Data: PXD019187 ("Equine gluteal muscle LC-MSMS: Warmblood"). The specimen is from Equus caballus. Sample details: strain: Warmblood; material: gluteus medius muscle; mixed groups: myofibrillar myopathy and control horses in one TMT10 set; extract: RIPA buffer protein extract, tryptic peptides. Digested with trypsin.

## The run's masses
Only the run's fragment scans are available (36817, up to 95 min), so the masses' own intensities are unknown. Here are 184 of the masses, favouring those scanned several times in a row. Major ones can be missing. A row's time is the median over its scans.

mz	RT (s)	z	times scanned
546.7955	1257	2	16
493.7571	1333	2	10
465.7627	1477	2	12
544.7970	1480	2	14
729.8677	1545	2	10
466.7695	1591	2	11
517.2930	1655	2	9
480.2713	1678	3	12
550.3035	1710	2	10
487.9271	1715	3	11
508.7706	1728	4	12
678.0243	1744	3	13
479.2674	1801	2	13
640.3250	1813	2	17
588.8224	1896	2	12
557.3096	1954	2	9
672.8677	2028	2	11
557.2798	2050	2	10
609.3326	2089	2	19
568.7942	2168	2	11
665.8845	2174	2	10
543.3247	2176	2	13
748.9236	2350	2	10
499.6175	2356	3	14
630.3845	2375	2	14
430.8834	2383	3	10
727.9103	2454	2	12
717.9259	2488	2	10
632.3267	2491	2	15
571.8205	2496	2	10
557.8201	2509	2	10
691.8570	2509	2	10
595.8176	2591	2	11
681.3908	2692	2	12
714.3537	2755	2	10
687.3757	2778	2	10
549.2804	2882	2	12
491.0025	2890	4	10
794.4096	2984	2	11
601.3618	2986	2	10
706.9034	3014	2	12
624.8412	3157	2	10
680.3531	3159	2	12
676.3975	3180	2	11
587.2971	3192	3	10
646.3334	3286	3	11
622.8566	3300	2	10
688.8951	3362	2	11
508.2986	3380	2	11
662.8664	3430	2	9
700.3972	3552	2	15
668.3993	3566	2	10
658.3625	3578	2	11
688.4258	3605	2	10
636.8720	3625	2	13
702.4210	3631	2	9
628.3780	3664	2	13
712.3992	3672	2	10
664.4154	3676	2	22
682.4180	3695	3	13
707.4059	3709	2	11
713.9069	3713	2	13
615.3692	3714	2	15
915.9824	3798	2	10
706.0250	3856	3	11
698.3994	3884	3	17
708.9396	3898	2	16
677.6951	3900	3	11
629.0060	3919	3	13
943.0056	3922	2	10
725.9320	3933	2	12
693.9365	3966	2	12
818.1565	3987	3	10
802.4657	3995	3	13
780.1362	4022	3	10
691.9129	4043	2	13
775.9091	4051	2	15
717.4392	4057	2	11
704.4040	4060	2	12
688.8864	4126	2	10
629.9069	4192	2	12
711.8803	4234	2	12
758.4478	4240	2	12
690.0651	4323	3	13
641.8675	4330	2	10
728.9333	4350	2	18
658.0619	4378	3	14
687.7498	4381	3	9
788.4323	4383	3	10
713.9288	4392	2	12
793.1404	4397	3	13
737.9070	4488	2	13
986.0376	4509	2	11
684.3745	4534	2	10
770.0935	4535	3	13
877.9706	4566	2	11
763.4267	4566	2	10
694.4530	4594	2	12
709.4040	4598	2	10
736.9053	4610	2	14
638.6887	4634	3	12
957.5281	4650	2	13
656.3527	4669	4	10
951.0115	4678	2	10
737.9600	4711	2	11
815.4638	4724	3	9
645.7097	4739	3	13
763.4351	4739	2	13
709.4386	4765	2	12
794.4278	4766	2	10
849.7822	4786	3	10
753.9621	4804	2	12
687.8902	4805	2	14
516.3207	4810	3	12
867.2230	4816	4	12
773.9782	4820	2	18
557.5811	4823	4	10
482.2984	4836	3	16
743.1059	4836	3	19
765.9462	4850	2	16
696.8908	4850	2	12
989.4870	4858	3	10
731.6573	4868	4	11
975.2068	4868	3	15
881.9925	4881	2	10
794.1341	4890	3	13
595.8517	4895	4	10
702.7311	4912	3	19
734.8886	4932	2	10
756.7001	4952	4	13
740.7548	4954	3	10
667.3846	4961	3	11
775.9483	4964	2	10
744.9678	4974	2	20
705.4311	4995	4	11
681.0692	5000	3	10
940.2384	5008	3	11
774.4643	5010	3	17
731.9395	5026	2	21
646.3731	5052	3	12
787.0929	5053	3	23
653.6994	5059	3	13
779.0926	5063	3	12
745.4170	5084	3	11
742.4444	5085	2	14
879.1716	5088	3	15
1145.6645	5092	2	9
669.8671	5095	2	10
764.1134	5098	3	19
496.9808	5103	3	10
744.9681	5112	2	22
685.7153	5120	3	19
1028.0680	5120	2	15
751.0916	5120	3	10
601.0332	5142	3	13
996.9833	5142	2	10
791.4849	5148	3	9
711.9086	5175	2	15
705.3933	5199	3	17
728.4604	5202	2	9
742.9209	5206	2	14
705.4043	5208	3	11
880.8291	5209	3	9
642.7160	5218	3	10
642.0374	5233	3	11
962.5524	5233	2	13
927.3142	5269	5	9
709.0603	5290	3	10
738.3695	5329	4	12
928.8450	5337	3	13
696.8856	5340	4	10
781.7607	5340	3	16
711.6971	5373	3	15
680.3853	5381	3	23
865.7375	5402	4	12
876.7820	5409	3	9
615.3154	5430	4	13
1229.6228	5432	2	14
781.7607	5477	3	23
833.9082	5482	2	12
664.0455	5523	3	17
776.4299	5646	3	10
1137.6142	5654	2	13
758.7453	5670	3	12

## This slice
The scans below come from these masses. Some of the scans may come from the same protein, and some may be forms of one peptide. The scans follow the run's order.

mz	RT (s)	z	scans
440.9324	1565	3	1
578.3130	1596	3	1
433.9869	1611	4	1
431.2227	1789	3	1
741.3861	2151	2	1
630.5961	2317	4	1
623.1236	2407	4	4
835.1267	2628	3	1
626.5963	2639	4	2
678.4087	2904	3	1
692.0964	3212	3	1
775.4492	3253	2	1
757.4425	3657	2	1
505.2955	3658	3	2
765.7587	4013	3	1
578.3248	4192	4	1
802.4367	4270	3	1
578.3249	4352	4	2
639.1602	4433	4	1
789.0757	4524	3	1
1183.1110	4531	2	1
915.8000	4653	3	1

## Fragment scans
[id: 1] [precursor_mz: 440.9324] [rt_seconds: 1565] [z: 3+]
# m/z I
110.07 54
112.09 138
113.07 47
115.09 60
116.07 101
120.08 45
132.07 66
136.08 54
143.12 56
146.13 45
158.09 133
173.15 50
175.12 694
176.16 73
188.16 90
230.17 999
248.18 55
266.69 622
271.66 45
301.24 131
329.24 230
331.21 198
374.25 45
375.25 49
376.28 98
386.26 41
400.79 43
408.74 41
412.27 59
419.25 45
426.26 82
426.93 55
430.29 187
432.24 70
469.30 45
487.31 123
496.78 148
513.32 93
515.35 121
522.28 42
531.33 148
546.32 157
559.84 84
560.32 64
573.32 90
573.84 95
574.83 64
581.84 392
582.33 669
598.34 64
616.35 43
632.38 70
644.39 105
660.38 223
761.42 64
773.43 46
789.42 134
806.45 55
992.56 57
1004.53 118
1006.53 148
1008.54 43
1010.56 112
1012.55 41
Possible identities: {"[TMT6plex]-VTTEEK[TMT6plex]R": "confident"}
From: Titin (TTN, A0A5F5PKC5)
Peak assignments: 112.09: imm(R-NH3), 158.09: y1-NH3, 175.12: y1, 230.17: whole tag, 266.69: y2²⁺, 301.24: a1, 329.24: b1, 331.21: y3²⁺, 412.27: b2-H2O, 430.29: b2, 469.30: internal EK[TMT6plex]-H2O, 487.31: internal EK[TMT6plex], 496.78: y6²⁺, 513.32: b3-H2O, 515.35: y2-NH3, 531.33: b3, 573.84: b6²⁺, 598.34: internal EEK[TMT6plex]-H2O, 616.35: internal EEK[TMT6plex], 632.38: a4, 644.39: y3-NH3, 660.38: b4, 761.42: a5, 773.43: y4-NH3, 789.42: b5, 992.56: y6

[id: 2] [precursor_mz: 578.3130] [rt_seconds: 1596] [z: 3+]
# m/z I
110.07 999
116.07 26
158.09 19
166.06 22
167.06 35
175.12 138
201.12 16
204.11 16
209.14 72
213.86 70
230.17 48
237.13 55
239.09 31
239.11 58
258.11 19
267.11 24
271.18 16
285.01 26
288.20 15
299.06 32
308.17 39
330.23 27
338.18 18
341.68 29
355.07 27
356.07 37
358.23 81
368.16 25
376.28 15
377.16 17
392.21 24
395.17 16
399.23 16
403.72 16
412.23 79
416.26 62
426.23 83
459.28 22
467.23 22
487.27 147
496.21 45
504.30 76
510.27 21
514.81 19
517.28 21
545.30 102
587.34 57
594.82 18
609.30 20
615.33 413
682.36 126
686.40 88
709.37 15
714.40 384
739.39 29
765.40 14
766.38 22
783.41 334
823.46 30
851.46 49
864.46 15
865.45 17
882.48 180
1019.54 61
Possible identities: {"[TMT6plex]-QEQVHVTHEQIR": "confident"}
From: Titin (TTN, A0A5F5PKC5)
Peak assignments: 110.07: imm(H), 158.09: y1-NH3, 175.12: y1, 201.12: internal VT, 209.14: internal VH-CO, 230.17: whole tag, 237.13: internal VH, 239.11: internal TH, 258.11: internal EQ, 267.11: internal HE, 271.18: y2-NH3, 288.20: y2, 330.23: a1, 338.18: internal HVT, 341.68: y5²⁺, 358.23: b1, 368.16: internal THE, 377.16: internal HEQ-H2O, 392.21: y6²⁺, 395.17: internal HEQ, 399.23: y3-NH3, 416.26: y3, 426.23: b5²⁺, 459.28: a2, 467.23: internal VTHE, 487.27: b2, 496.21: internal THEQ, 510.27: y8²⁺, 517.28: b7-H2O²⁺, 545.30: y4, 587.34: a3, 594.82: b8²⁺, 615.33: b3, 682.36: y5, 686.40: a4, 714.40: b4, 765.40: y6-H2O, 766.38: y6-NH3, 783.41: y6, 823.46: a5, 851.46: b5, 864.46: y7-H2O, 865.45: y7-NH3, 882.48: y7, 1019.54: y8

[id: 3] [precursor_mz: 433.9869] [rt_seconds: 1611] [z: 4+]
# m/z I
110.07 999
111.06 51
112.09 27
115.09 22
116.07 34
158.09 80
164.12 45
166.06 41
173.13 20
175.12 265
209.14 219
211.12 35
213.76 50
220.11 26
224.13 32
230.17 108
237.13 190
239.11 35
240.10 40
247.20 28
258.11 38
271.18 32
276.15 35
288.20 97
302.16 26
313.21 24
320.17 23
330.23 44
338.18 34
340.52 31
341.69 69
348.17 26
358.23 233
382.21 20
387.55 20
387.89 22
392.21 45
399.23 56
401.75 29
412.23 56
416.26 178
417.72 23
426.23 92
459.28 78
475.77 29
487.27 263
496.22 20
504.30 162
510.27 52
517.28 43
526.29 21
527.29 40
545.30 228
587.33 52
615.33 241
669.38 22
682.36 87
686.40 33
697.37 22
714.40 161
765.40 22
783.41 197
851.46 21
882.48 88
The same neutral mass as scan 2, at another charge and at about the same time. Shared peaks include scan 2's y3, y4, y5, y5²⁺, y6, y6²⁺, y7 and y8²⁺.
Possible identities: {"[TMT6plex]-QEQVHVTHEQIR": "confident"}
From: Titin (TTN, A0A5F5PKC5)
Peak assignments: 110.07: imm(H), 112.09: imm(R-NH3), 158.09: y1-NH3, 175.12: y1, 209.14: internal VH-CO, 211.12: internal TH-CO, 230.17: whole tag, 237.13: internal VH, 239.11: internal TH, 240.10: internal EQ-H2O, 258.11: internal EQ, 271.18: y2-NH3, 288.20: y2, 320.17: internal HVT-H2O, 330.23: a1, 338.18: internal HVT, 340.52: y8³⁺, 341.69: y5²⁺, 358.23: b1, 392.21: y6²⁺, 399.23: y3-NH3, 416.26: y3, 417.72: b5-NH3²⁺, 426.23: b5²⁺, 459.28: a2, 475.77: b6²⁺, 487.27: b2, 496.22: internal THEQ, 510.27: y8²⁺, 517.28: b7-H2O²⁺, 526.29: b7²⁺, 527.29: y4-H2O, 545.30: y4, 587.33: a3, 615.33: b3, 682.36: y5, 686.40: a4, 697.37: b4-NH3, 714.40: b4, 765.40: y6-H2O, 783.41: y6, 851.46: b5, 882.48: y7

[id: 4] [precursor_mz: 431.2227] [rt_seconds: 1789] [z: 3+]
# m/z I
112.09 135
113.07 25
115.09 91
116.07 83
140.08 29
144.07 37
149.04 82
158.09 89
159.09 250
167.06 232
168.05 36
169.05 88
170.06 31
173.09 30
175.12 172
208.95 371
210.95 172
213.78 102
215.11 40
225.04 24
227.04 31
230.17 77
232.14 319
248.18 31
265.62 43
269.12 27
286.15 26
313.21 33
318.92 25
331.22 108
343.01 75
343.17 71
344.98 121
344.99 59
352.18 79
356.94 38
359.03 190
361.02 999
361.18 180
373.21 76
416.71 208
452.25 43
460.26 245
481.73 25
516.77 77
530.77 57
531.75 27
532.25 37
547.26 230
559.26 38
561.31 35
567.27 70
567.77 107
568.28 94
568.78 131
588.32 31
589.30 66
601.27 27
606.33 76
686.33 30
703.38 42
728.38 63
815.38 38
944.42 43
Possible identities: {"[TMT6plex]-TEERWEGR": "confident"}
From: Titin (TTN, A0A5F5PKC5)
Peak assignments: 112.09: imm(R-NH3), 158.09: y1-NH3, 159.09: imm(W), 175.12: y1, 215.11: y2-NH3, 230.17: whole tag, 232.14: y2, 265.62: y4-NH3²⁺, 331.22: b1, 343.17: y3-H2O, 352.18: y5²⁺, 361.18: y3, 373.21: b4²⁺, 416.71: y6²⁺, 460.26: b2, 530.77: b6²⁺, 547.26: y4, 561.31: a3, 589.30: b3, 601.27: internal EERW, 686.33: y5-NH3, 728.38: b4-NH3, 815.38: y6-NH3, 944.42: y7-NH3

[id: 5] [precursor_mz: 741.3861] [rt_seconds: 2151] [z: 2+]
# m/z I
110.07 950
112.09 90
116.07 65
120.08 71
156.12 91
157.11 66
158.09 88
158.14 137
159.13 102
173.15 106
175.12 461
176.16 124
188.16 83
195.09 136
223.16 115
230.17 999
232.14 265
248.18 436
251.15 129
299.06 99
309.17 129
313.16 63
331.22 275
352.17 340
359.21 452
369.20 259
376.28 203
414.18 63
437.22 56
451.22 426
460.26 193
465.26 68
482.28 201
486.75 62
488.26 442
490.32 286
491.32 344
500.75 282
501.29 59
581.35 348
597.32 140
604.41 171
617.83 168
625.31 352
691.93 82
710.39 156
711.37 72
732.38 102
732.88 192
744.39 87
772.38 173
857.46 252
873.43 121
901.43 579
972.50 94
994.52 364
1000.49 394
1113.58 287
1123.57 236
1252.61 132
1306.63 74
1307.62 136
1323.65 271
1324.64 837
Possible identities: {"[TMT6plex]-EEHFEVLHGR": "confident"}
From: Titin (TTN, A0A5F5PKC5)
Peak assignments: 110.07: imm(H), 112.09: imm(R-NH3), 120.08: imm(F), 157.11: y1-H2O, 158.09: y1-NH3, 175.12: y1, 195.09: internal HG, 223.16: internal LH-CO, 230.17: whole tag, 232.14: y2, 251.15: internal LH, 331.22: a1, 352.17: y3-NH3, 359.21: b1, 369.20: y3, 414.18: internal EHF, 451.22: b5²⁺, 460.26: a2, 465.26: y4-NH3, 482.28: y4, 488.26: b2, 500.75: b6²⁺, 581.35: y5, 597.32: a3, 625.31: b3, 710.39: y6, 732.38: precursor-H2O²⁺, 732.88: precursor-NH3²⁺, 744.39: a4, 772.38: b4, 857.46: y7, 873.43: a5, 901.43: b5, 972.50: a6, 994.52: y8, 1000.49: b6, 1113.58: b7, 1123.57: y9

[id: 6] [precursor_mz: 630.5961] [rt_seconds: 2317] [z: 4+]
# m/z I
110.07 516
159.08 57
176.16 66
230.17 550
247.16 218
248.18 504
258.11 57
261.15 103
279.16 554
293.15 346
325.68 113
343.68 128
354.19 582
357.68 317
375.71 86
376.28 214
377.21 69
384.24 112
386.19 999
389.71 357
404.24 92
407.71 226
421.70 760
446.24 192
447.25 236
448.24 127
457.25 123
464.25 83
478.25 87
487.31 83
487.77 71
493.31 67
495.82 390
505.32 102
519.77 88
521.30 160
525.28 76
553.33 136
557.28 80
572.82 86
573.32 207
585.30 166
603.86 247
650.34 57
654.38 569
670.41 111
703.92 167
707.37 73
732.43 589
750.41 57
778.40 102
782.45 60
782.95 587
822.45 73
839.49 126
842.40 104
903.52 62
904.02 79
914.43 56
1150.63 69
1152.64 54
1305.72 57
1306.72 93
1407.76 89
Possible identities: {"[TMT6plex]-M[Oxidation]AHEGALTGVTTDQK[TMT6plex]EK[TMT6plex]": "confident"}
From: Titin (TTN, A0A5F5PKC5)
Peak assignments: 110.07: imm(H), 159.08: internal TG, 230.17: whole tag, 258.11: internal EGA, 293.15: b3²⁺, 357.68: b4²⁺, 376.28: y1, 377.21: b1, 384.24: b2-CH4SO, 386.19: b5²⁺, 421.70: b6²⁺, 448.24: b2, 478.25: b7²⁺, 487.31: y2-H2O, 495.82: y4²⁺, 505.32: y2, 519.77: b8-H2O²⁺, 521.30: b3-CH4SO, 553.33: y5²⁺, 557.28: b9²⁺, 585.30: b3, 603.86: y6²⁺, 650.34: b4-CH4SO, 654.38: y7²⁺, 703.92: y8²⁺, 707.37: b5-CH4SO, 732.43: y9²⁺, 778.40: b6-CH4SO, 782.95: y10²⁺, 839.49: y11²⁺, 842.40: b6, 903.52: y13²⁺, 904.02: y13²⁺ 13C

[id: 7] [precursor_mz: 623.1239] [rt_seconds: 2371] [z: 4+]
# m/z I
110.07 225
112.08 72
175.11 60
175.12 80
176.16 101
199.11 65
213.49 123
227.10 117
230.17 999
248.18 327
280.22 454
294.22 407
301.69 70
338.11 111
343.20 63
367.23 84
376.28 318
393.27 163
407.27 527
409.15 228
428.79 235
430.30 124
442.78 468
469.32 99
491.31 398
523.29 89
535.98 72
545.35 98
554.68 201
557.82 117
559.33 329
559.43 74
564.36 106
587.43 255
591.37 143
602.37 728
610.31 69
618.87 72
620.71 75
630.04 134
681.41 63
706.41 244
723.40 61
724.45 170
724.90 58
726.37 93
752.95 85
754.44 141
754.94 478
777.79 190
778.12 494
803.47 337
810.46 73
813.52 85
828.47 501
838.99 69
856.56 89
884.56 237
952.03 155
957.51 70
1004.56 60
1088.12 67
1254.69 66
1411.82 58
Possible identities: {"[TMT6plex]-K[TMT6plex]PEAPPPK[TMT6plex]EPEPEK[TMT6plex]": "confident"}
From: a variant or close relative of Titin (TTN, A0A5F5PKC5)
Peak assignments: 199.11: internal PE-CO, 227.10: internal PE, 230.17: whole tag, 294.22: b1²⁺, 301.69: y3²⁺, 376.28: y1, 407.27: b3²⁺, 442.78: b4²⁺, 491.31: b5²⁺, 535.98: y10³⁺, 554.68: b9³⁺, 559.43: a1, 587.43: b1, 602.37: y3, 618.87: precursor-NH3⁴⁺, 630.04: b11³⁺, 681.41: internal PPK[TMT6plex]E, 706.41: y8²⁺, 754.94: y9²⁺, 803.47: y10²⁺, 810.46: y5-H2O, 813.52: b3, 828.47: y5, 838.99: y11²⁺, 856.56: a4, 884.56: b4, 952.03: y13²⁺, 957.51: y6, 1411.82: y8

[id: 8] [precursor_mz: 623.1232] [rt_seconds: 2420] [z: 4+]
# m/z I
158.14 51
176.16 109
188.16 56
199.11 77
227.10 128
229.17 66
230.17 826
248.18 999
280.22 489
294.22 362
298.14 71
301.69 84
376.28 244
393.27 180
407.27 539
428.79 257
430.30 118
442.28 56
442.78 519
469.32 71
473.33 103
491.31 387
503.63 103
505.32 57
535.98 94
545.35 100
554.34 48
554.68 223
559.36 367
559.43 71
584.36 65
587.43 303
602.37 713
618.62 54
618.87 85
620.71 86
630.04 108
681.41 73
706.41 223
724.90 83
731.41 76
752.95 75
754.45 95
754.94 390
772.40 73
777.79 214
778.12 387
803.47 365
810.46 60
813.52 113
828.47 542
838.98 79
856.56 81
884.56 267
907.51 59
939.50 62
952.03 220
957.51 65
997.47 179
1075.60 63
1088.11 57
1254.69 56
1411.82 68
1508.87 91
The same precursor as scan 7. The peaks in common include that scan's y6, y8, y8²⁺, y9²⁺, y10²⁺, y10³⁺, y11²⁺ and y13²⁺.
Possible identities: {"[TMT6plex]-K[TMT6plex]PEAPPPK[TMT6plex]EPEPEK[TMT6plex]": "confident"}
From: a variant or close relative of Titin (TTN, A0A5F5PKC5)
Peak assignments: 199.11: internal PE-CO, 227.10: internal PE, 230.17: whole tag, 294.22: b1²⁺, 298.14: internal PEA, 301.69: y3²⁺, 376.28: y1, 407.27: b3²⁺, 442.78: b4²⁺, 491.31: b5²⁺, 503.63: y9³⁺, 505.32: y2, 535.98: y10³⁺, 554.68: b9³⁺, 559.43: a1, 584.36: y3-H2O, 587.43: b1, 602.37: y3, 618.62: precursor-H2O⁴⁺, 618.87: precursor-NH3⁴⁺, 630.04: b11³⁺, 681.41: internal PPK[TMT6plex]E, 706.41: y8²⁺, 731.41: y4, 754.94: y9²⁺, 803.47: y10²⁺, 810.46: y5-H2O, 813.52: b3, 828.47: y5, 838.98: y11²⁺, 856.56: a4, 884.56: b4, 907.51: internal PPK[TMT6plex]EPE, 939.50: y6-H2O, 952.03: y13²⁺, 957.51: y6, 1411.82: y8, 1508.87: y9

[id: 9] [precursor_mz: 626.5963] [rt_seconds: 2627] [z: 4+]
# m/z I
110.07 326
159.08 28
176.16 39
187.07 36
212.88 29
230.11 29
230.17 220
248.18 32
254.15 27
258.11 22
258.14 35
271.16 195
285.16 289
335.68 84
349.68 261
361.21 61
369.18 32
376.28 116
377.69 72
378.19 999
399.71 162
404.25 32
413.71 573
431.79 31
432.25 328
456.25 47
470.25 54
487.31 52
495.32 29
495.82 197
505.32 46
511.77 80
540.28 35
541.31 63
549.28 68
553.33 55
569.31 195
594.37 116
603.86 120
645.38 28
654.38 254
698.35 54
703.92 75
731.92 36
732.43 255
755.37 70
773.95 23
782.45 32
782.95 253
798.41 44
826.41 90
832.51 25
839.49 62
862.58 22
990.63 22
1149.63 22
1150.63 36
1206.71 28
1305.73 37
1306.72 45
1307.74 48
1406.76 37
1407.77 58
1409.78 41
Relative to scan 6, this peptide measures about 16.00 Da lighter. The peaks in common include scan 6's y4²⁺, y5²⁺, y6²⁺, y7²⁺, y8²⁺, y9²⁺, y10²⁺ and y11²⁺. Shifted by that mass, divided by the ion's charge: that scan's b1 to 361.21, b2 to 432.25, b3 to 569.31, b3²⁺ to 285.16, b4²⁺ to 349.68.
Possible identities: {"[TMT6plex]-MAHEGALTGVTTDQK[TMT6plex]EK[TMT6plex]": "confident"}
From: Titin (TTN, A0A5F5PKC5)
Peak assignments: 110.07: imm(H), 159.08: internal TG, 187.07: internal EG, 230.17: whole tag, 258.11: internal EGA, 258.14: internal TGV, 285.16: b3²⁺, 349.68: b4²⁺, 361.21: b1, 369.18: b5-H2O²⁺, 376.28: y1, 378.19: b5²⁺, 404.25: a2, 413.71: b6²⁺, 431.79: y3²⁺, 432.25: b2, 470.25: b7²⁺, 487.31: y2-H2O, 495.82: y4²⁺, 505.32: y2, 511.77: b8-H2O²⁺, 540.28: b9-H2O²⁺, 541.31: a3, 549.28: b9²⁺, 553.33: y5²⁺, 569.31: b3, 603.86: y6²⁺, 645.38: y7-H2O²⁺, 654.38: y7²⁺, 698.35: b4, 703.92: y8²⁺, 732.43: y9²⁺, 755.37: b5, 773.95: y10-H2O²⁺, 782.95: y10²⁺, 798.41: a6, 826.41: b6, 839.49: y11²⁺, 862.58: y3, 990.63: y4, 1206.71: y6

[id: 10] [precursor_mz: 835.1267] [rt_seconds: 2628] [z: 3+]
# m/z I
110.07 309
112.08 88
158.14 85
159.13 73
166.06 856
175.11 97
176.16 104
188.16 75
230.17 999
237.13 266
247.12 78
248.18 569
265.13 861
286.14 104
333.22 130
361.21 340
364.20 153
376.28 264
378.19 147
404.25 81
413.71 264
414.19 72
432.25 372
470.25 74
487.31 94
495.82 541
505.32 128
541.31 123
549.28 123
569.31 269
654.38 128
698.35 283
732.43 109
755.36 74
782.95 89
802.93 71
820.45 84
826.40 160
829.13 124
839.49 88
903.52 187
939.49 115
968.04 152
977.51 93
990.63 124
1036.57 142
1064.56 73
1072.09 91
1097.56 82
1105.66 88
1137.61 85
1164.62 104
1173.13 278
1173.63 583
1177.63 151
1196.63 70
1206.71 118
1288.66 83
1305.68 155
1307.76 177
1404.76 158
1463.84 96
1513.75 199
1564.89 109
The same neutral mass as scan 9, in a different charge state and at about the same time. Shared peaks include scan 9's y2, y4, y4²⁺, y6, y7²⁺, y9²⁺, y10²⁺ and y11²⁺.
Possible identities: {"[TMT6plex]-MAHEGALTGVTTDQK[TMT6plex]EK[TMT6plex]": "confident"}
From: Titin (TTN, A0A5F5PKC5)
Peak assignments: 110.07: imm(H), 230.17: whole tag, 333.22: a1, 361.21: b1, 376.28: y1, 378.19: b5²⁺, 404.25: a2, 413.71: b6²⁺, 432.25: b2, 470.25: b7²⁺, 487.31: y2-H2O, 495.82: y4²⁺, 505.32: y2, 541.31: a3, 549.28: b9²⁺, 569.31: b3, 654.38: y7²⁺, 698.35: b4, 732.43: y9²⁺, 782.95: y10²⁺, 826.40: b6, 829.13: precursor-H2O³⁺, 839.49: y11²⁺, 903.52: y13²⁺, 939.49: b7, 968.04: y14²⁺, 990.63: y4, 1036.57: y15²⁺, 1064.56: b16²⁺, 1072.09: y16²⁺, 1097.56: b9, 1105.66: y5, 1196.63: b10, 1206.71: y6, 1307.76: y7, 1463.84: y9, 1513.75: b13, 1564.89: y10

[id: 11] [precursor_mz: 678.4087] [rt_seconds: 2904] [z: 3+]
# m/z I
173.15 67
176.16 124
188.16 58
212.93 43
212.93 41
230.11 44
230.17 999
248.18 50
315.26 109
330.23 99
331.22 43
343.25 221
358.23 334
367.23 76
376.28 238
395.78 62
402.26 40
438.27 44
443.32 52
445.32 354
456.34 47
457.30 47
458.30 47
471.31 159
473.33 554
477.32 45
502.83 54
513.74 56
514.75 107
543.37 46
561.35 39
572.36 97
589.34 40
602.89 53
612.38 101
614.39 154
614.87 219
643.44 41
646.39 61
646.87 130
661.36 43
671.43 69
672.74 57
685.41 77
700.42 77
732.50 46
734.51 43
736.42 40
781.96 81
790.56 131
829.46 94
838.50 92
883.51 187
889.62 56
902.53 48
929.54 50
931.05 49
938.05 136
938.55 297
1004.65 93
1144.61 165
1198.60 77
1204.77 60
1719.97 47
Possible identities: {"[TMT6plex]-QITQETVDVGK[TMT6plex]K[TMT6plex]": "confident"}
From: Titin (TTN, A0A5F5PKC5)
Peak assignments: 230.17: whole tag, 330.23: a1, 358.23: b1, 376.28: y1, 395.78: y3²⁺, 443.32: a2, 445.32: y4²⁺, 471.31: b2, 502.83: y5²⁺, 572.36: b3, 602.89: y7²⁺, 672.74: precursor-NH3³⁺, 700.42: b4, 781.96: y10²⁺, 790.56: y3, 829.46: b5, 838.50: y11²⁺, 889.62: y4, 1004.65: y5, 1144.61: b8, 1204.77: y7
Probable second peptide in the scan: [TMT6plex]-IISQPDPK[TMT6plex] (2+, m/z 678.41): 456.34: b2, 473.33: y2, 543.37: b3, 671.43: b4, 685.41: y4, 883.51: b6

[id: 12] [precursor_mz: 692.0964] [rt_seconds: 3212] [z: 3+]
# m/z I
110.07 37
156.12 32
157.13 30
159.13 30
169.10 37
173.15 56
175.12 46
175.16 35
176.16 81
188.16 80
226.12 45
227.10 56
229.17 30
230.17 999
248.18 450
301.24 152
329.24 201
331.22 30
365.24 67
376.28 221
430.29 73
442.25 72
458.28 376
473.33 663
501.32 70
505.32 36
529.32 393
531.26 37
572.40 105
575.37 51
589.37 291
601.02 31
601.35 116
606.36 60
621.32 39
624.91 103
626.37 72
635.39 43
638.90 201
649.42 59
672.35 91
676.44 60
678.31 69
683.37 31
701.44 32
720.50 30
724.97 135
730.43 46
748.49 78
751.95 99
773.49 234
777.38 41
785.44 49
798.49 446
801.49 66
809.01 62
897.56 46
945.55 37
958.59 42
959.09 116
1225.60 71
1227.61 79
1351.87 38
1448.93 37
Possible identities: {"[TMT6plex]-VEAPPPK[TMT6plex]VPEVPK[TMT6plex]": "confident"}
From: a variant or close relative of Titin (TTN, A0A5F5PKC5)
Peak assignments: 169.10: internal AP, 227.10: internal PE, 230.17: whole tag, 301.24: a1, 329.24: b1, 376.28: y1, 430.29: a2, 458.28: b2, 473.33: y2, 501.32: a3, 529.32: b3, 572.40: y3, 589.37: b7²⁺, 626.37: b4, 638.90: b8²⁺, 649.42: internal PPPK[TMT6plex], 676.44: y8²⁺, 701.44: y4, 724.97: y9²⁺, 748.49: internal PPPK[TMT6plex]V, 751.95: b10²⁺, 773.49: y10²⁺, 798.49: y5, 801.49: b11²⁺, 809.01: y11²⁺, 897.56: y6, 1351.87: y8, 1448.93: y9

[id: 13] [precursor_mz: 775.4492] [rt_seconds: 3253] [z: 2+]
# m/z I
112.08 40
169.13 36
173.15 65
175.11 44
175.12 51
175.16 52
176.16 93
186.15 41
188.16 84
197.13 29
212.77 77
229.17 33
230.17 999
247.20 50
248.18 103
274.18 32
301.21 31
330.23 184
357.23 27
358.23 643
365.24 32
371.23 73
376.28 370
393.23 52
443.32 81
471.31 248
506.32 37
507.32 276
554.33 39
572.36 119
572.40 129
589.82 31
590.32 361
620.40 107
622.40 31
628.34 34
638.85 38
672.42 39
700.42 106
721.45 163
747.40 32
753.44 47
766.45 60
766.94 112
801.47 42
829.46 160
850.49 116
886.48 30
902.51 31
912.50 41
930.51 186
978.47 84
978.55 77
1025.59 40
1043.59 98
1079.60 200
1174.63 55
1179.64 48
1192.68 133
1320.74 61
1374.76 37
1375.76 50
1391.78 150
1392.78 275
Possible identities: {"[TMT6plex]-QITQETIMK[TMT6plex]": "confident"}
From: a variant or close relative of Titin (TTN, A0A5F5PKC5)
Peak assignments: 230.17: whole tag, 330.23: a1, 358.23: b1, 376.28: y1, 443.32: a2, 471.31: b2, 507.32: y2, 572.36: b3, 620.40: y3, 672.42: a4, 700.42: b4, 721.45: y4, 766.45: precursor-H2O²⁺, 766.94: precursor-NH3²⁺, 801.47: a5, 829.46: b5, 850.49: y5, 902.51: a6, 912.50: b6-H2O, 930.51: b6, 978.55: y6, 1025.59: b7-H2O, 1043.59: b7, 1079.60: y7, 1174.63: b8, 1192.68: y8

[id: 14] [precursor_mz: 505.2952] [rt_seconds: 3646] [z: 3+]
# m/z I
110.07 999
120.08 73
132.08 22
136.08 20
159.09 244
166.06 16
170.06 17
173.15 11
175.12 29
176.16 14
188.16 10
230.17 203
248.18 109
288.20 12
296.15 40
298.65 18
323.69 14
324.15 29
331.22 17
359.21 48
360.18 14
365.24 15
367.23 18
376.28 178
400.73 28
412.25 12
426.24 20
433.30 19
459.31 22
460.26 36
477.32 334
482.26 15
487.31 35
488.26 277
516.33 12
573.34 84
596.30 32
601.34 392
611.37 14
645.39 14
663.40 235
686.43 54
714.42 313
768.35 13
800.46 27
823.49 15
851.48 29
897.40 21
Possible identities: {"[TMT6plex]-EELLHWTK[TMT6plex]": "confident"}
From: Titin (TTN, A0A5F5PKC5)
Peak assignments: 110.07: imm(H), 159.09: imm(W), 230.17: whole tag, 296.15: internal HW-CO, 323.69: y3-NH3²⁺, 324.15: internal HW, 331.22: a1, 359.21: b1, 376.28: y1, 400.73: y4²⁺, 426.24: b5²⁺, 459.31: y2-H2O, 460.26: a2, 477.32: y2, 488.26: b2, 573.34: a3, 601.34: b3, 645.39: y3-H2O, 663.40: y3, 686.43: a4, 714.42: b4, 800.46: y4, 823.49: a5, 851.48: b5

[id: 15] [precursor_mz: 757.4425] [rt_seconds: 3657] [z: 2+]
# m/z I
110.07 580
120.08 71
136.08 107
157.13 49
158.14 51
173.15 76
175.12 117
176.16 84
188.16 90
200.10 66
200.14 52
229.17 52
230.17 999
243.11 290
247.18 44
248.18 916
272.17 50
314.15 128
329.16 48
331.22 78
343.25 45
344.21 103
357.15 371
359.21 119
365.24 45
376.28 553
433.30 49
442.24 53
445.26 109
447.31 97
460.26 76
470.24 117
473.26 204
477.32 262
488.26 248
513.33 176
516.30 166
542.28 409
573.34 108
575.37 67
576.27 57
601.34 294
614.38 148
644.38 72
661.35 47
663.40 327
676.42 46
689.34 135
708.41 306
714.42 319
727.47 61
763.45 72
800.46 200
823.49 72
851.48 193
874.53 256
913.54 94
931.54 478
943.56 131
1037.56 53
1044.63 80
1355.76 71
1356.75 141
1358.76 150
Same neutral mass as scan 14, in a different charge state and at about the same time. The peaks in common include that scan's b2, b3, b4, b5, y1, y2, y3 and y4.
Possible identities: {"[TMT6plex]-EELLHWTK[TMT6plex]": "confident"}
From: Titin (TTN, A0A5F5PKC5)
Peak assignments: 110.07: imm(H), 230.17: whole tag, 331.22: a1, 359.21: b1, 376.28: y1, 460.26: a2, 477.32: y2, 488.26: b2, 573.34: a3, 601.34: b3, 663.40: y3, 714.42: b4, 800.46: y4, 823.49: a5, 851.48: b5, 913.54: y5, 1037.56: b6

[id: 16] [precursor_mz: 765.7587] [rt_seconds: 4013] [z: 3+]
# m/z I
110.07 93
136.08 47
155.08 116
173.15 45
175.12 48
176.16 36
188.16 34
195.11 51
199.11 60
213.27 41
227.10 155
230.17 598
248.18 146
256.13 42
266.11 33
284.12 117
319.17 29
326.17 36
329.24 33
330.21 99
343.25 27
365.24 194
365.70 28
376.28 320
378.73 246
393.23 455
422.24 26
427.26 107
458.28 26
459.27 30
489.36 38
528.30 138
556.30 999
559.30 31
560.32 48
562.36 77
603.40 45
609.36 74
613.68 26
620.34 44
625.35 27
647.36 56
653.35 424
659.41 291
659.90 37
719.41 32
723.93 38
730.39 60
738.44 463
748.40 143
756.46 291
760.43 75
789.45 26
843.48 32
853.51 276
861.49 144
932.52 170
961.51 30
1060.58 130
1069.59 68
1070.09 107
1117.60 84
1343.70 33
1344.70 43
Possible identities: {"[TMT6plex]-TQTSTLAQGPEVPPPWK[TMT6plex]": "confident"}
From: Titin (TTN, A0A5F5PKC5)
Peak assignments: 230.17: whole tag, 266.11: internal GPE-H2O, 284.12: internal GPE, 326.17: internal PEV, 330.21: y3²⁺, 376.28: y1, 378.73: y4²⁺, 427.26: y5²⁺, 459.27: b2, 560.32: b3, 562.36: y2, 647.36: b4, 659.41: y3, 730.39: b5-H2O, 748.40: b5, 756.46: y4, 843.48: b6-H2O, 853.51: y5, 861.49: b6, 932.52: b7, 1060.58: b8, 1117.60: b9, 1343.70: b11, 1344.70: b11 13C

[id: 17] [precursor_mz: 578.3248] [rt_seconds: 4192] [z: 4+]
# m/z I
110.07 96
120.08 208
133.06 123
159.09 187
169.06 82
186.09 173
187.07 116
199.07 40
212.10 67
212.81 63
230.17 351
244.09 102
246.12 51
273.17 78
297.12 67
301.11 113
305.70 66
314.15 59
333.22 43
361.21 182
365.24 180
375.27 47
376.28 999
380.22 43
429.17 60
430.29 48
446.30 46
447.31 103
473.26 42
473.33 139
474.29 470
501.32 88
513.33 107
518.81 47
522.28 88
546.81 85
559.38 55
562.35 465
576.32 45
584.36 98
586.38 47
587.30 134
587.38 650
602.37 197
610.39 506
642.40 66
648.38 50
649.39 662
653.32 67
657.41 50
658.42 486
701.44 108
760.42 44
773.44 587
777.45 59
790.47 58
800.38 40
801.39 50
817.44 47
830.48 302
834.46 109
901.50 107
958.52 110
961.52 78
Possible identities: {"[TMT6plex]-SIATVEMVVDGQQLPHK[TMT6plex]": "confident"}
From: Titin (TTN, A0A5F5PKC5)
Peak assignments: 110.07: imm(H), 230.17: whole tag, 301.11: internal DGQ, 305.70: y3²⁺, 314.15: internal GQQ, 376.28: y1, 429.17: internal DGQQ, 430.29: b2, 473.33: a3, 501.32: b3, 513.33: y2, 518.81: y7²⁺, 576.32: y8²⁺, 584.36: b4-H2O, 602.37: b4, 610.39: y3, 701.44: b5, 830.48: b6, 961.52: b7
Probable second peptide in the scan: [TMT6plex]-MLLADQGQSWK[TMT6plex] (3+, m/z 578.99): 474.29: b2, 562.35: y2, 587.38: b3, 649.39: y3, 658.42: b4, 773.44: b5, 777.45: y4, 834.46: y5, 901.50: b6, 958.52: b7

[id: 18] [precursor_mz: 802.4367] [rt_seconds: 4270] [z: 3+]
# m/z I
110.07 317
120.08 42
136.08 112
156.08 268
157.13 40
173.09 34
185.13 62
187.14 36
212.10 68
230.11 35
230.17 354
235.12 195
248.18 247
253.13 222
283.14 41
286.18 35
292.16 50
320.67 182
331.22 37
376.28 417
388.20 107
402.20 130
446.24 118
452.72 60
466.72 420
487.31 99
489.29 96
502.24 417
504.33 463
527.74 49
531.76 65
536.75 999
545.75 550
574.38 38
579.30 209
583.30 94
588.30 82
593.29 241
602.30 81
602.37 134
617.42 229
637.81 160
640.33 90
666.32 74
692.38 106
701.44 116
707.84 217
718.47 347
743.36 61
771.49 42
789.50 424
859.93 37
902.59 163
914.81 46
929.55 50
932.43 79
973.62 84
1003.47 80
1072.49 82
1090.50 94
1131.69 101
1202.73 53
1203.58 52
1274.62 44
Possible identities: {"[TMT6plex]-TDHGYEASIAGTAIATLQK[TMT6plex]": "confident"}
From: Titin (TTN, A0A5F5PKC5)
Peak assignments: 110.07: imm(H), 136.08: imm(Y), 157.13: internal IA-CO, 173.09: internal TA, 185.13: internal IA, 212.10: internal AGT-H2O, 230.11: internal AGT, 230.17: whole tag, 286.18: internal TAI, 292.16: b3²⁺, 320.67: b4²⁺, 331.22: b1, 376.28: y1, 402.20: b5²⁺, 446.24: b2, 466.72: b6²⁺, 502.24: b7²⁺, 504.33: y2, 536.75: b8-H2O²⁺, 545.75: b8²⁺, 583.30: b3, 593.29: b9-H2O²⁺, 602.30: b9²⁺, 617.42: y3, 637.81: b10²⁺, 640.33: b4, 666.32: b11²⁺, 701.44: y4-NH3, 707.84: b12-H2O²⁺, 718.47: y4, 743.36: b13-H2O²⁺, 771.49: y5-H2O, 789.50: y5, 902.59: y6, 932.43: b6, 973.62: y7, 1003.47: b7, 1072.49: b8-H2O, 1090.50: b8, 1131.69: y9, 1202.73: y10, 1203.58: b9, 1274.62: b10

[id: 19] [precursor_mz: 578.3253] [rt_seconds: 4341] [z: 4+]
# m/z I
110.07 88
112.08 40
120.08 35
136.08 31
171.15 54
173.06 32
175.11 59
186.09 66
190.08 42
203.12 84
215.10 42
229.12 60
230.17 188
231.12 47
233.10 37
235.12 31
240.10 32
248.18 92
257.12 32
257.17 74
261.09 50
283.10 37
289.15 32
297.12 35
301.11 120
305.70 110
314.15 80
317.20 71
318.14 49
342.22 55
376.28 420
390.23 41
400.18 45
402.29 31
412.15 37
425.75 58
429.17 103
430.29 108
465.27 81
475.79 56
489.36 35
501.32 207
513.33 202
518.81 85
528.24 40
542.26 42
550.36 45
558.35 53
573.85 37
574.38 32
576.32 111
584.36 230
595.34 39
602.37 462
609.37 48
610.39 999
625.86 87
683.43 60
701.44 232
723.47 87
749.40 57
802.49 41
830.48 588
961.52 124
The same precursor as scan 17, but 2 min later. Recurring here: scan 17's b6, b7, y1, y2, y3, y3²⁺, y7²⁺ and y8²⁺.
Possible identities: {"[TMT6plex]-SIATVEMVVDGQQLPHK[TMT6plex]": "confident"}
From: Titin (TTN, A0A5F5PKC5)
Peak assignments: 110.07: imm(H), 173.06: internal DG, 186.09: internal GQ, 203.12: internal MV-CO, 215.10: internal VD, 229.12: internal VE, 230.17: whole tag, 231.12: internal MV, 233.10: internal EM-CO, 235.12: internal PH, 257.12: internal QQ, 257.17: y2²⁺, 261.09: internal EM, 301.11: internal DGQ, 305.70: y3²⁺, 314.15: internal GQQ, 317.20: b1, 376.28: y1, 400.18: internal VDGQ, 402.29: a2, 429.17: internal DGQQ, 430.29: b2, 501.32: b3, 513.33: y2, 518.81: y7²⁺, 574.38: a4, 576.32: y8²⁺, 584.36: b4-H2O, 602.37: b4, 610.39: y3, 625.86: y9²⁺, 683.43: b5-H2O, 701.44: b5, 723.47: y4, 802.49: a6, 830.48: b6, 961.52: b7

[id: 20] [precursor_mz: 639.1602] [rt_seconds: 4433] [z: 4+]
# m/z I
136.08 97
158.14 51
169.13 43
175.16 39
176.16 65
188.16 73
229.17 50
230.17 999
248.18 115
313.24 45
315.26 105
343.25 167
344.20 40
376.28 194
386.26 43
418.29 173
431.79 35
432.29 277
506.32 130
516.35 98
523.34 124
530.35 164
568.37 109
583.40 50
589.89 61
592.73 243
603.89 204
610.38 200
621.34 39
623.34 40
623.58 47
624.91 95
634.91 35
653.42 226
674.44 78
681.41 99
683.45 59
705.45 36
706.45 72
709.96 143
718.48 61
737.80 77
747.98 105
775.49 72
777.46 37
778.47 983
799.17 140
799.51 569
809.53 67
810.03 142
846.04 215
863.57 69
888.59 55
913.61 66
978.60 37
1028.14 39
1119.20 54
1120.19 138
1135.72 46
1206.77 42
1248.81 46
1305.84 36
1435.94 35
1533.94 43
Possible identities: {"[TMT6plex]-LYK[TMT6plex]PVFVLK[TMT6plex]PASFK[TMT6plex]": "confident"}
From: Titin (TTN, A0A5F5PKC5)
Peak assignments: 136.08: imm(Y), 230.17: whole tag, 315.26: a1, 343.25: b1, 344.20: internal PVF, 376.28: y1, 432.29: b3²⁺, 506.32: b2, 523.34: y2, 530.35: b5²⁺, 568.37: y6²⁺, 592.73: b9³⁺, 603.89: b6²⁺, 610.38: y3, 624.91: y7²⁺, 634.91: precursor-NH3⁴⁺, 653.42: b7²⁺, 674.44: y8²⁺, 681.41: y4, 683.45: y12³⁺, 709.96: b8²⁺, 737.80: y13³⁺, 747.98: y9²⁺, 778.47: y5, 846.04: y11²⁺, 863.57: b3, 888.59: b9²⁺, 913.61: internal PVFVLK[TMT6plex], 1135.72: y6, 1206.77: b6, 1248.81: y7, 1305.84: b7

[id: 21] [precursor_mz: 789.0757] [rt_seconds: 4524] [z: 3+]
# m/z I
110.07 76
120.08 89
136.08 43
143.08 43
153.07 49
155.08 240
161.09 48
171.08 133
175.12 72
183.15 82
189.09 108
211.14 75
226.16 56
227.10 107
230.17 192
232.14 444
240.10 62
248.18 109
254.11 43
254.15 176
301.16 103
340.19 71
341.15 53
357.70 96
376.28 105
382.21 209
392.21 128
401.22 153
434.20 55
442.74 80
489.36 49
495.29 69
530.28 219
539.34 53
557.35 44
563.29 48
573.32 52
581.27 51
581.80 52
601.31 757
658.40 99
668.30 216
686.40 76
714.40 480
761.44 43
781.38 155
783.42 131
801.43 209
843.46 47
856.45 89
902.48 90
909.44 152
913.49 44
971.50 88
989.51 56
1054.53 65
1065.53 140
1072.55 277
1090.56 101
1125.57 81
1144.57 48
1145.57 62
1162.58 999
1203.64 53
Possible identities: {"[TMT6plex]-DGQAISTSTLPGVQISFSDGR": "confident"}
From: Titin (TTN, A0A5F5PKC5)
Peak assignments: 120.08: imm(F), 155.08: internal PG, 161.09: internal ST-CO, 171.08: internal ST-H2O, 175.12: y1, 183.15: internal LP-CO, 189.09: internal ST, 211.14: internal LP, 230.17: whole tag, 232.14: y2, 254.15: internal PGV, 382.21: internal PGVQ, 434.20: y4, 495.29: internal PGVQI, 530.28: b3, 573.32: a4, 581.27: y5, 581.80: y11²⁺, 601.31: b4, 668.30: y6, 686.40: a5, 714.40: b5, 781.38: y7, 801.43: b6, 902.48: b7, 909.44: y8, 971.50: b8-H2O, 989.51: b8, 1065.53: y10, 1072.55: b9-H2O, 1090.56: b9, 1144.57: y11-H2O, 1145.57: y11-NH3, 1162.58: y11, 1203.64: b10

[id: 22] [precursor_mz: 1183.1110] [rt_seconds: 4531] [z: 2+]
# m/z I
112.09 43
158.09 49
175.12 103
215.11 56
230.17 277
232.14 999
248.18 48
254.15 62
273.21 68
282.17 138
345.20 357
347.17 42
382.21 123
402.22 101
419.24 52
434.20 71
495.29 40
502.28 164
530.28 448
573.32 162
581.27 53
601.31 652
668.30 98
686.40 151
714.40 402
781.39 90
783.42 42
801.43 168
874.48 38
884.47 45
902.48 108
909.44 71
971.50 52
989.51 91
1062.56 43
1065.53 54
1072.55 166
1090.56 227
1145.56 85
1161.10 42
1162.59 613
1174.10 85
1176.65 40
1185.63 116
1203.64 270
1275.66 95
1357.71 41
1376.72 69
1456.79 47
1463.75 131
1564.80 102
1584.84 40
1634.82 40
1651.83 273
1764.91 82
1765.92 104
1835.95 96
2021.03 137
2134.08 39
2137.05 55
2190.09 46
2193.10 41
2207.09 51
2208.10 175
The same neutral mass as scan 21, in a different charge state and at about the same time. Recurring here: scan 21's y2, y4, y5, y6, y7, y8, y10 and y11.
Possible identities: {"[TMT6plex]-DGQAISTSTLPGVQISFSDGR": "confident"}
From: Titin (TTN, A0A5F5PKC5)
Peak assignments: 112.09: imm(R-NH3), 158.09: y1-NH3, 175.12: y1, 215.11: y2-NH3, 230.17: whole tag, 232.14: y2, 254.15: internal PGV, 345.20: b1, 347.17: y3, 382.21: internal PGVQ, 402.22: b2, 434.20: y4, 495.29: internal PGVQI, 502.28: a3, 530.28: b3, 573.32: a4, 581.27: y5, 601.31: b4, 668.30: y6, 686.40: a5, 714.40: b5, 781.39: y7, 783.42: b6-H2O, 801.43: b6, 874.48: a7, 884.47: b7-H2O, 902.48: b7, 909.44: y8, 971.50: b8-H2O, 989.51: b8, 1062.56: a9, 1065.53: y10, 1072.55: b9-H2O, 1090.56: b9, 1145.56: y11-NH3, 1162.59: y11, 1174.10: precursor-H2O²⁺, 1185.63: b10-H2O, 1203.64: b10, 1275.66: y12, 1357.71: b12, 1376.72: y13, 1456.79: b13, 1463.75: y14, 1564.80: y15, 1584.84: b14, 1634.82: y16-NH3, 1651.83: y16, 1764.91: y17, 1765.92: y17 13C, 1835.95: y18, 2021.03: y20, 2134.08: b19

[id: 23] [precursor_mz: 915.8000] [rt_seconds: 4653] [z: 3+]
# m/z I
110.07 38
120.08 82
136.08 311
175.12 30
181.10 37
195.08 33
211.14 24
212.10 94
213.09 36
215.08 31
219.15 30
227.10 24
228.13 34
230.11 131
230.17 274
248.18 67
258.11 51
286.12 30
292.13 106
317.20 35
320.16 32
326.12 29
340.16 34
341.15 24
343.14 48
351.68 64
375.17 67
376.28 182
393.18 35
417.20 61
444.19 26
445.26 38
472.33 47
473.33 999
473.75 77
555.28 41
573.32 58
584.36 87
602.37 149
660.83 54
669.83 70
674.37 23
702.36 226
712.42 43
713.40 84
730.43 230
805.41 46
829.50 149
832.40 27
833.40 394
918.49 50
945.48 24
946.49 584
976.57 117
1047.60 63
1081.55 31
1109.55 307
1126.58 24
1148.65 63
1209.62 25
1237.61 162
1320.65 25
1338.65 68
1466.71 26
Possible identities: {"[TMT6plex]-SQQEMLYQTQMTAFVQEPK[TMT6plex]": "confident"}
From: Titin (TTN, A0A5F5PKC5)
Peak assignments: 120.08: imm(F), 136.08: imm(Y), 212.10: internal QT-H2O, 227.10: internal EP, 228.13: internal VQ, 230.11: internal QT, 230.17: whole tag, 258.11: internal QE, 292.13: internal YQ, 317.20: b1, 320.16: internal TAF, 375.17: internal YQT-H2O, 376.28: y1, 393.18: internal YQT, 445.26: b2, 473.33: y2, 573.32: b3, 584.36: y3-H2O, 602.37: y3, 674.37: a4, 702.36: b4, 712.42: y4-H2O, 713.40: y4-NH3, 730.43: y4, 805.41: a5, 829.50: y5, 833.40: b5, 918.49: a6, 946.49: b6, 976.57: y6, 1047.60: y7, 1081.55: a7, 1109.55: b7, 1148.65: y8, 1209.62: a8, 1237.61: b8, 1320.65: b9-H2O, 1338.65: b9, 1466.71: b10

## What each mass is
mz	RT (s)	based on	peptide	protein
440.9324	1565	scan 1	[TMT6plex]-VTTEEK[TMT6plex]R	TTN
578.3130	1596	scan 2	[TMT6plex]-QEQVHVTHEQIR	TTN
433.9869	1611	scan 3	[TMT6plex]-QEQVHVTHEQIR	TTN
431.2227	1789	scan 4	[TMT6plex]-TEERWEGR	TTN
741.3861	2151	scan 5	[TMT6plex]-EEHFEVLHGR	TTN
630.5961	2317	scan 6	[TMT6plex]-M[Oxidation]AHEGALTGVTTDQK[TMT6plex]EK[TMT6plex]	TTN
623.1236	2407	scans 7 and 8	[TMT6plex]-K[TMT6plex]PEAPPPK[TMT6plex]EPEPEK[TMT6plex]	a variant or close relative of TTN
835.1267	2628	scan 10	[TMT6plex]-MAHEGALTGVTTDQK[TMT6plex]EK[TMT6plex]	TTN
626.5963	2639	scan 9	[TMT6plex]-MAHEGALTGVTTDQK[TMT6plex]EK[TMT6plex]	TTN
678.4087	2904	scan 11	[TMT6plex]-QITQETVDVGK[TMT6plex]K[TMT6plex]	TTN
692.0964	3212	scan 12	[TMT6plex]-VEAPPPK[TMT6plex]VPEVPK[TMT6plex]	a variant or close relative of TTN
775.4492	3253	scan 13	[TMT6plex]-QITQETIMK[TMT6plex]	a variant or close relative of TTN
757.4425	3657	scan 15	[TMT6plex]-EELLHWTK[TMT6plex]	TTN
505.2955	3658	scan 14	[TMT6plex]-EELLHWTK[TMT6plex]	TTN
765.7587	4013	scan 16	[TMT6plex]-TQTSTLAQGPEVPPPWK[TMT6plex]	TTN
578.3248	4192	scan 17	[TMT6plex]-SIATVEMVVDGQQLPHK[TMT6plex]	TTN
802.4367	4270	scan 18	[TMT6plex]-TDHGYEASIAGTAIATLQK[TMT6plex]	TTN
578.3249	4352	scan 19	[TMT6plex]-SIATVEMVVDGQQLPHK[TMT6plex]	TTN
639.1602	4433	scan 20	[TMT6plex]-LYK[TMT6plex]PVFVLK[TMT6plex]PASFK[TMT6plex]	TTN
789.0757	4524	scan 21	[TMT6plex]-DGQAISTSTLPGVQISFSDGR	TTN
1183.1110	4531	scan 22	[TMT6plex]-DGQAISTSTLPGVQISFSDGR	TTN
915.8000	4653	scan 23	[TMT6plex]-SQQEMLYQTQMTAFVQEPK[TMT6plex]	TTN

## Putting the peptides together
- Scans 1, 2, 3, 4, 5, 6, 7, 8, 9, 10, 11, 12, 13, 14, 15, 16, 17, 18, 19, 20, 21, 22 and 23: 16 peptides of Titin (TTN, A0A5F5PKC5) or of its close relatives.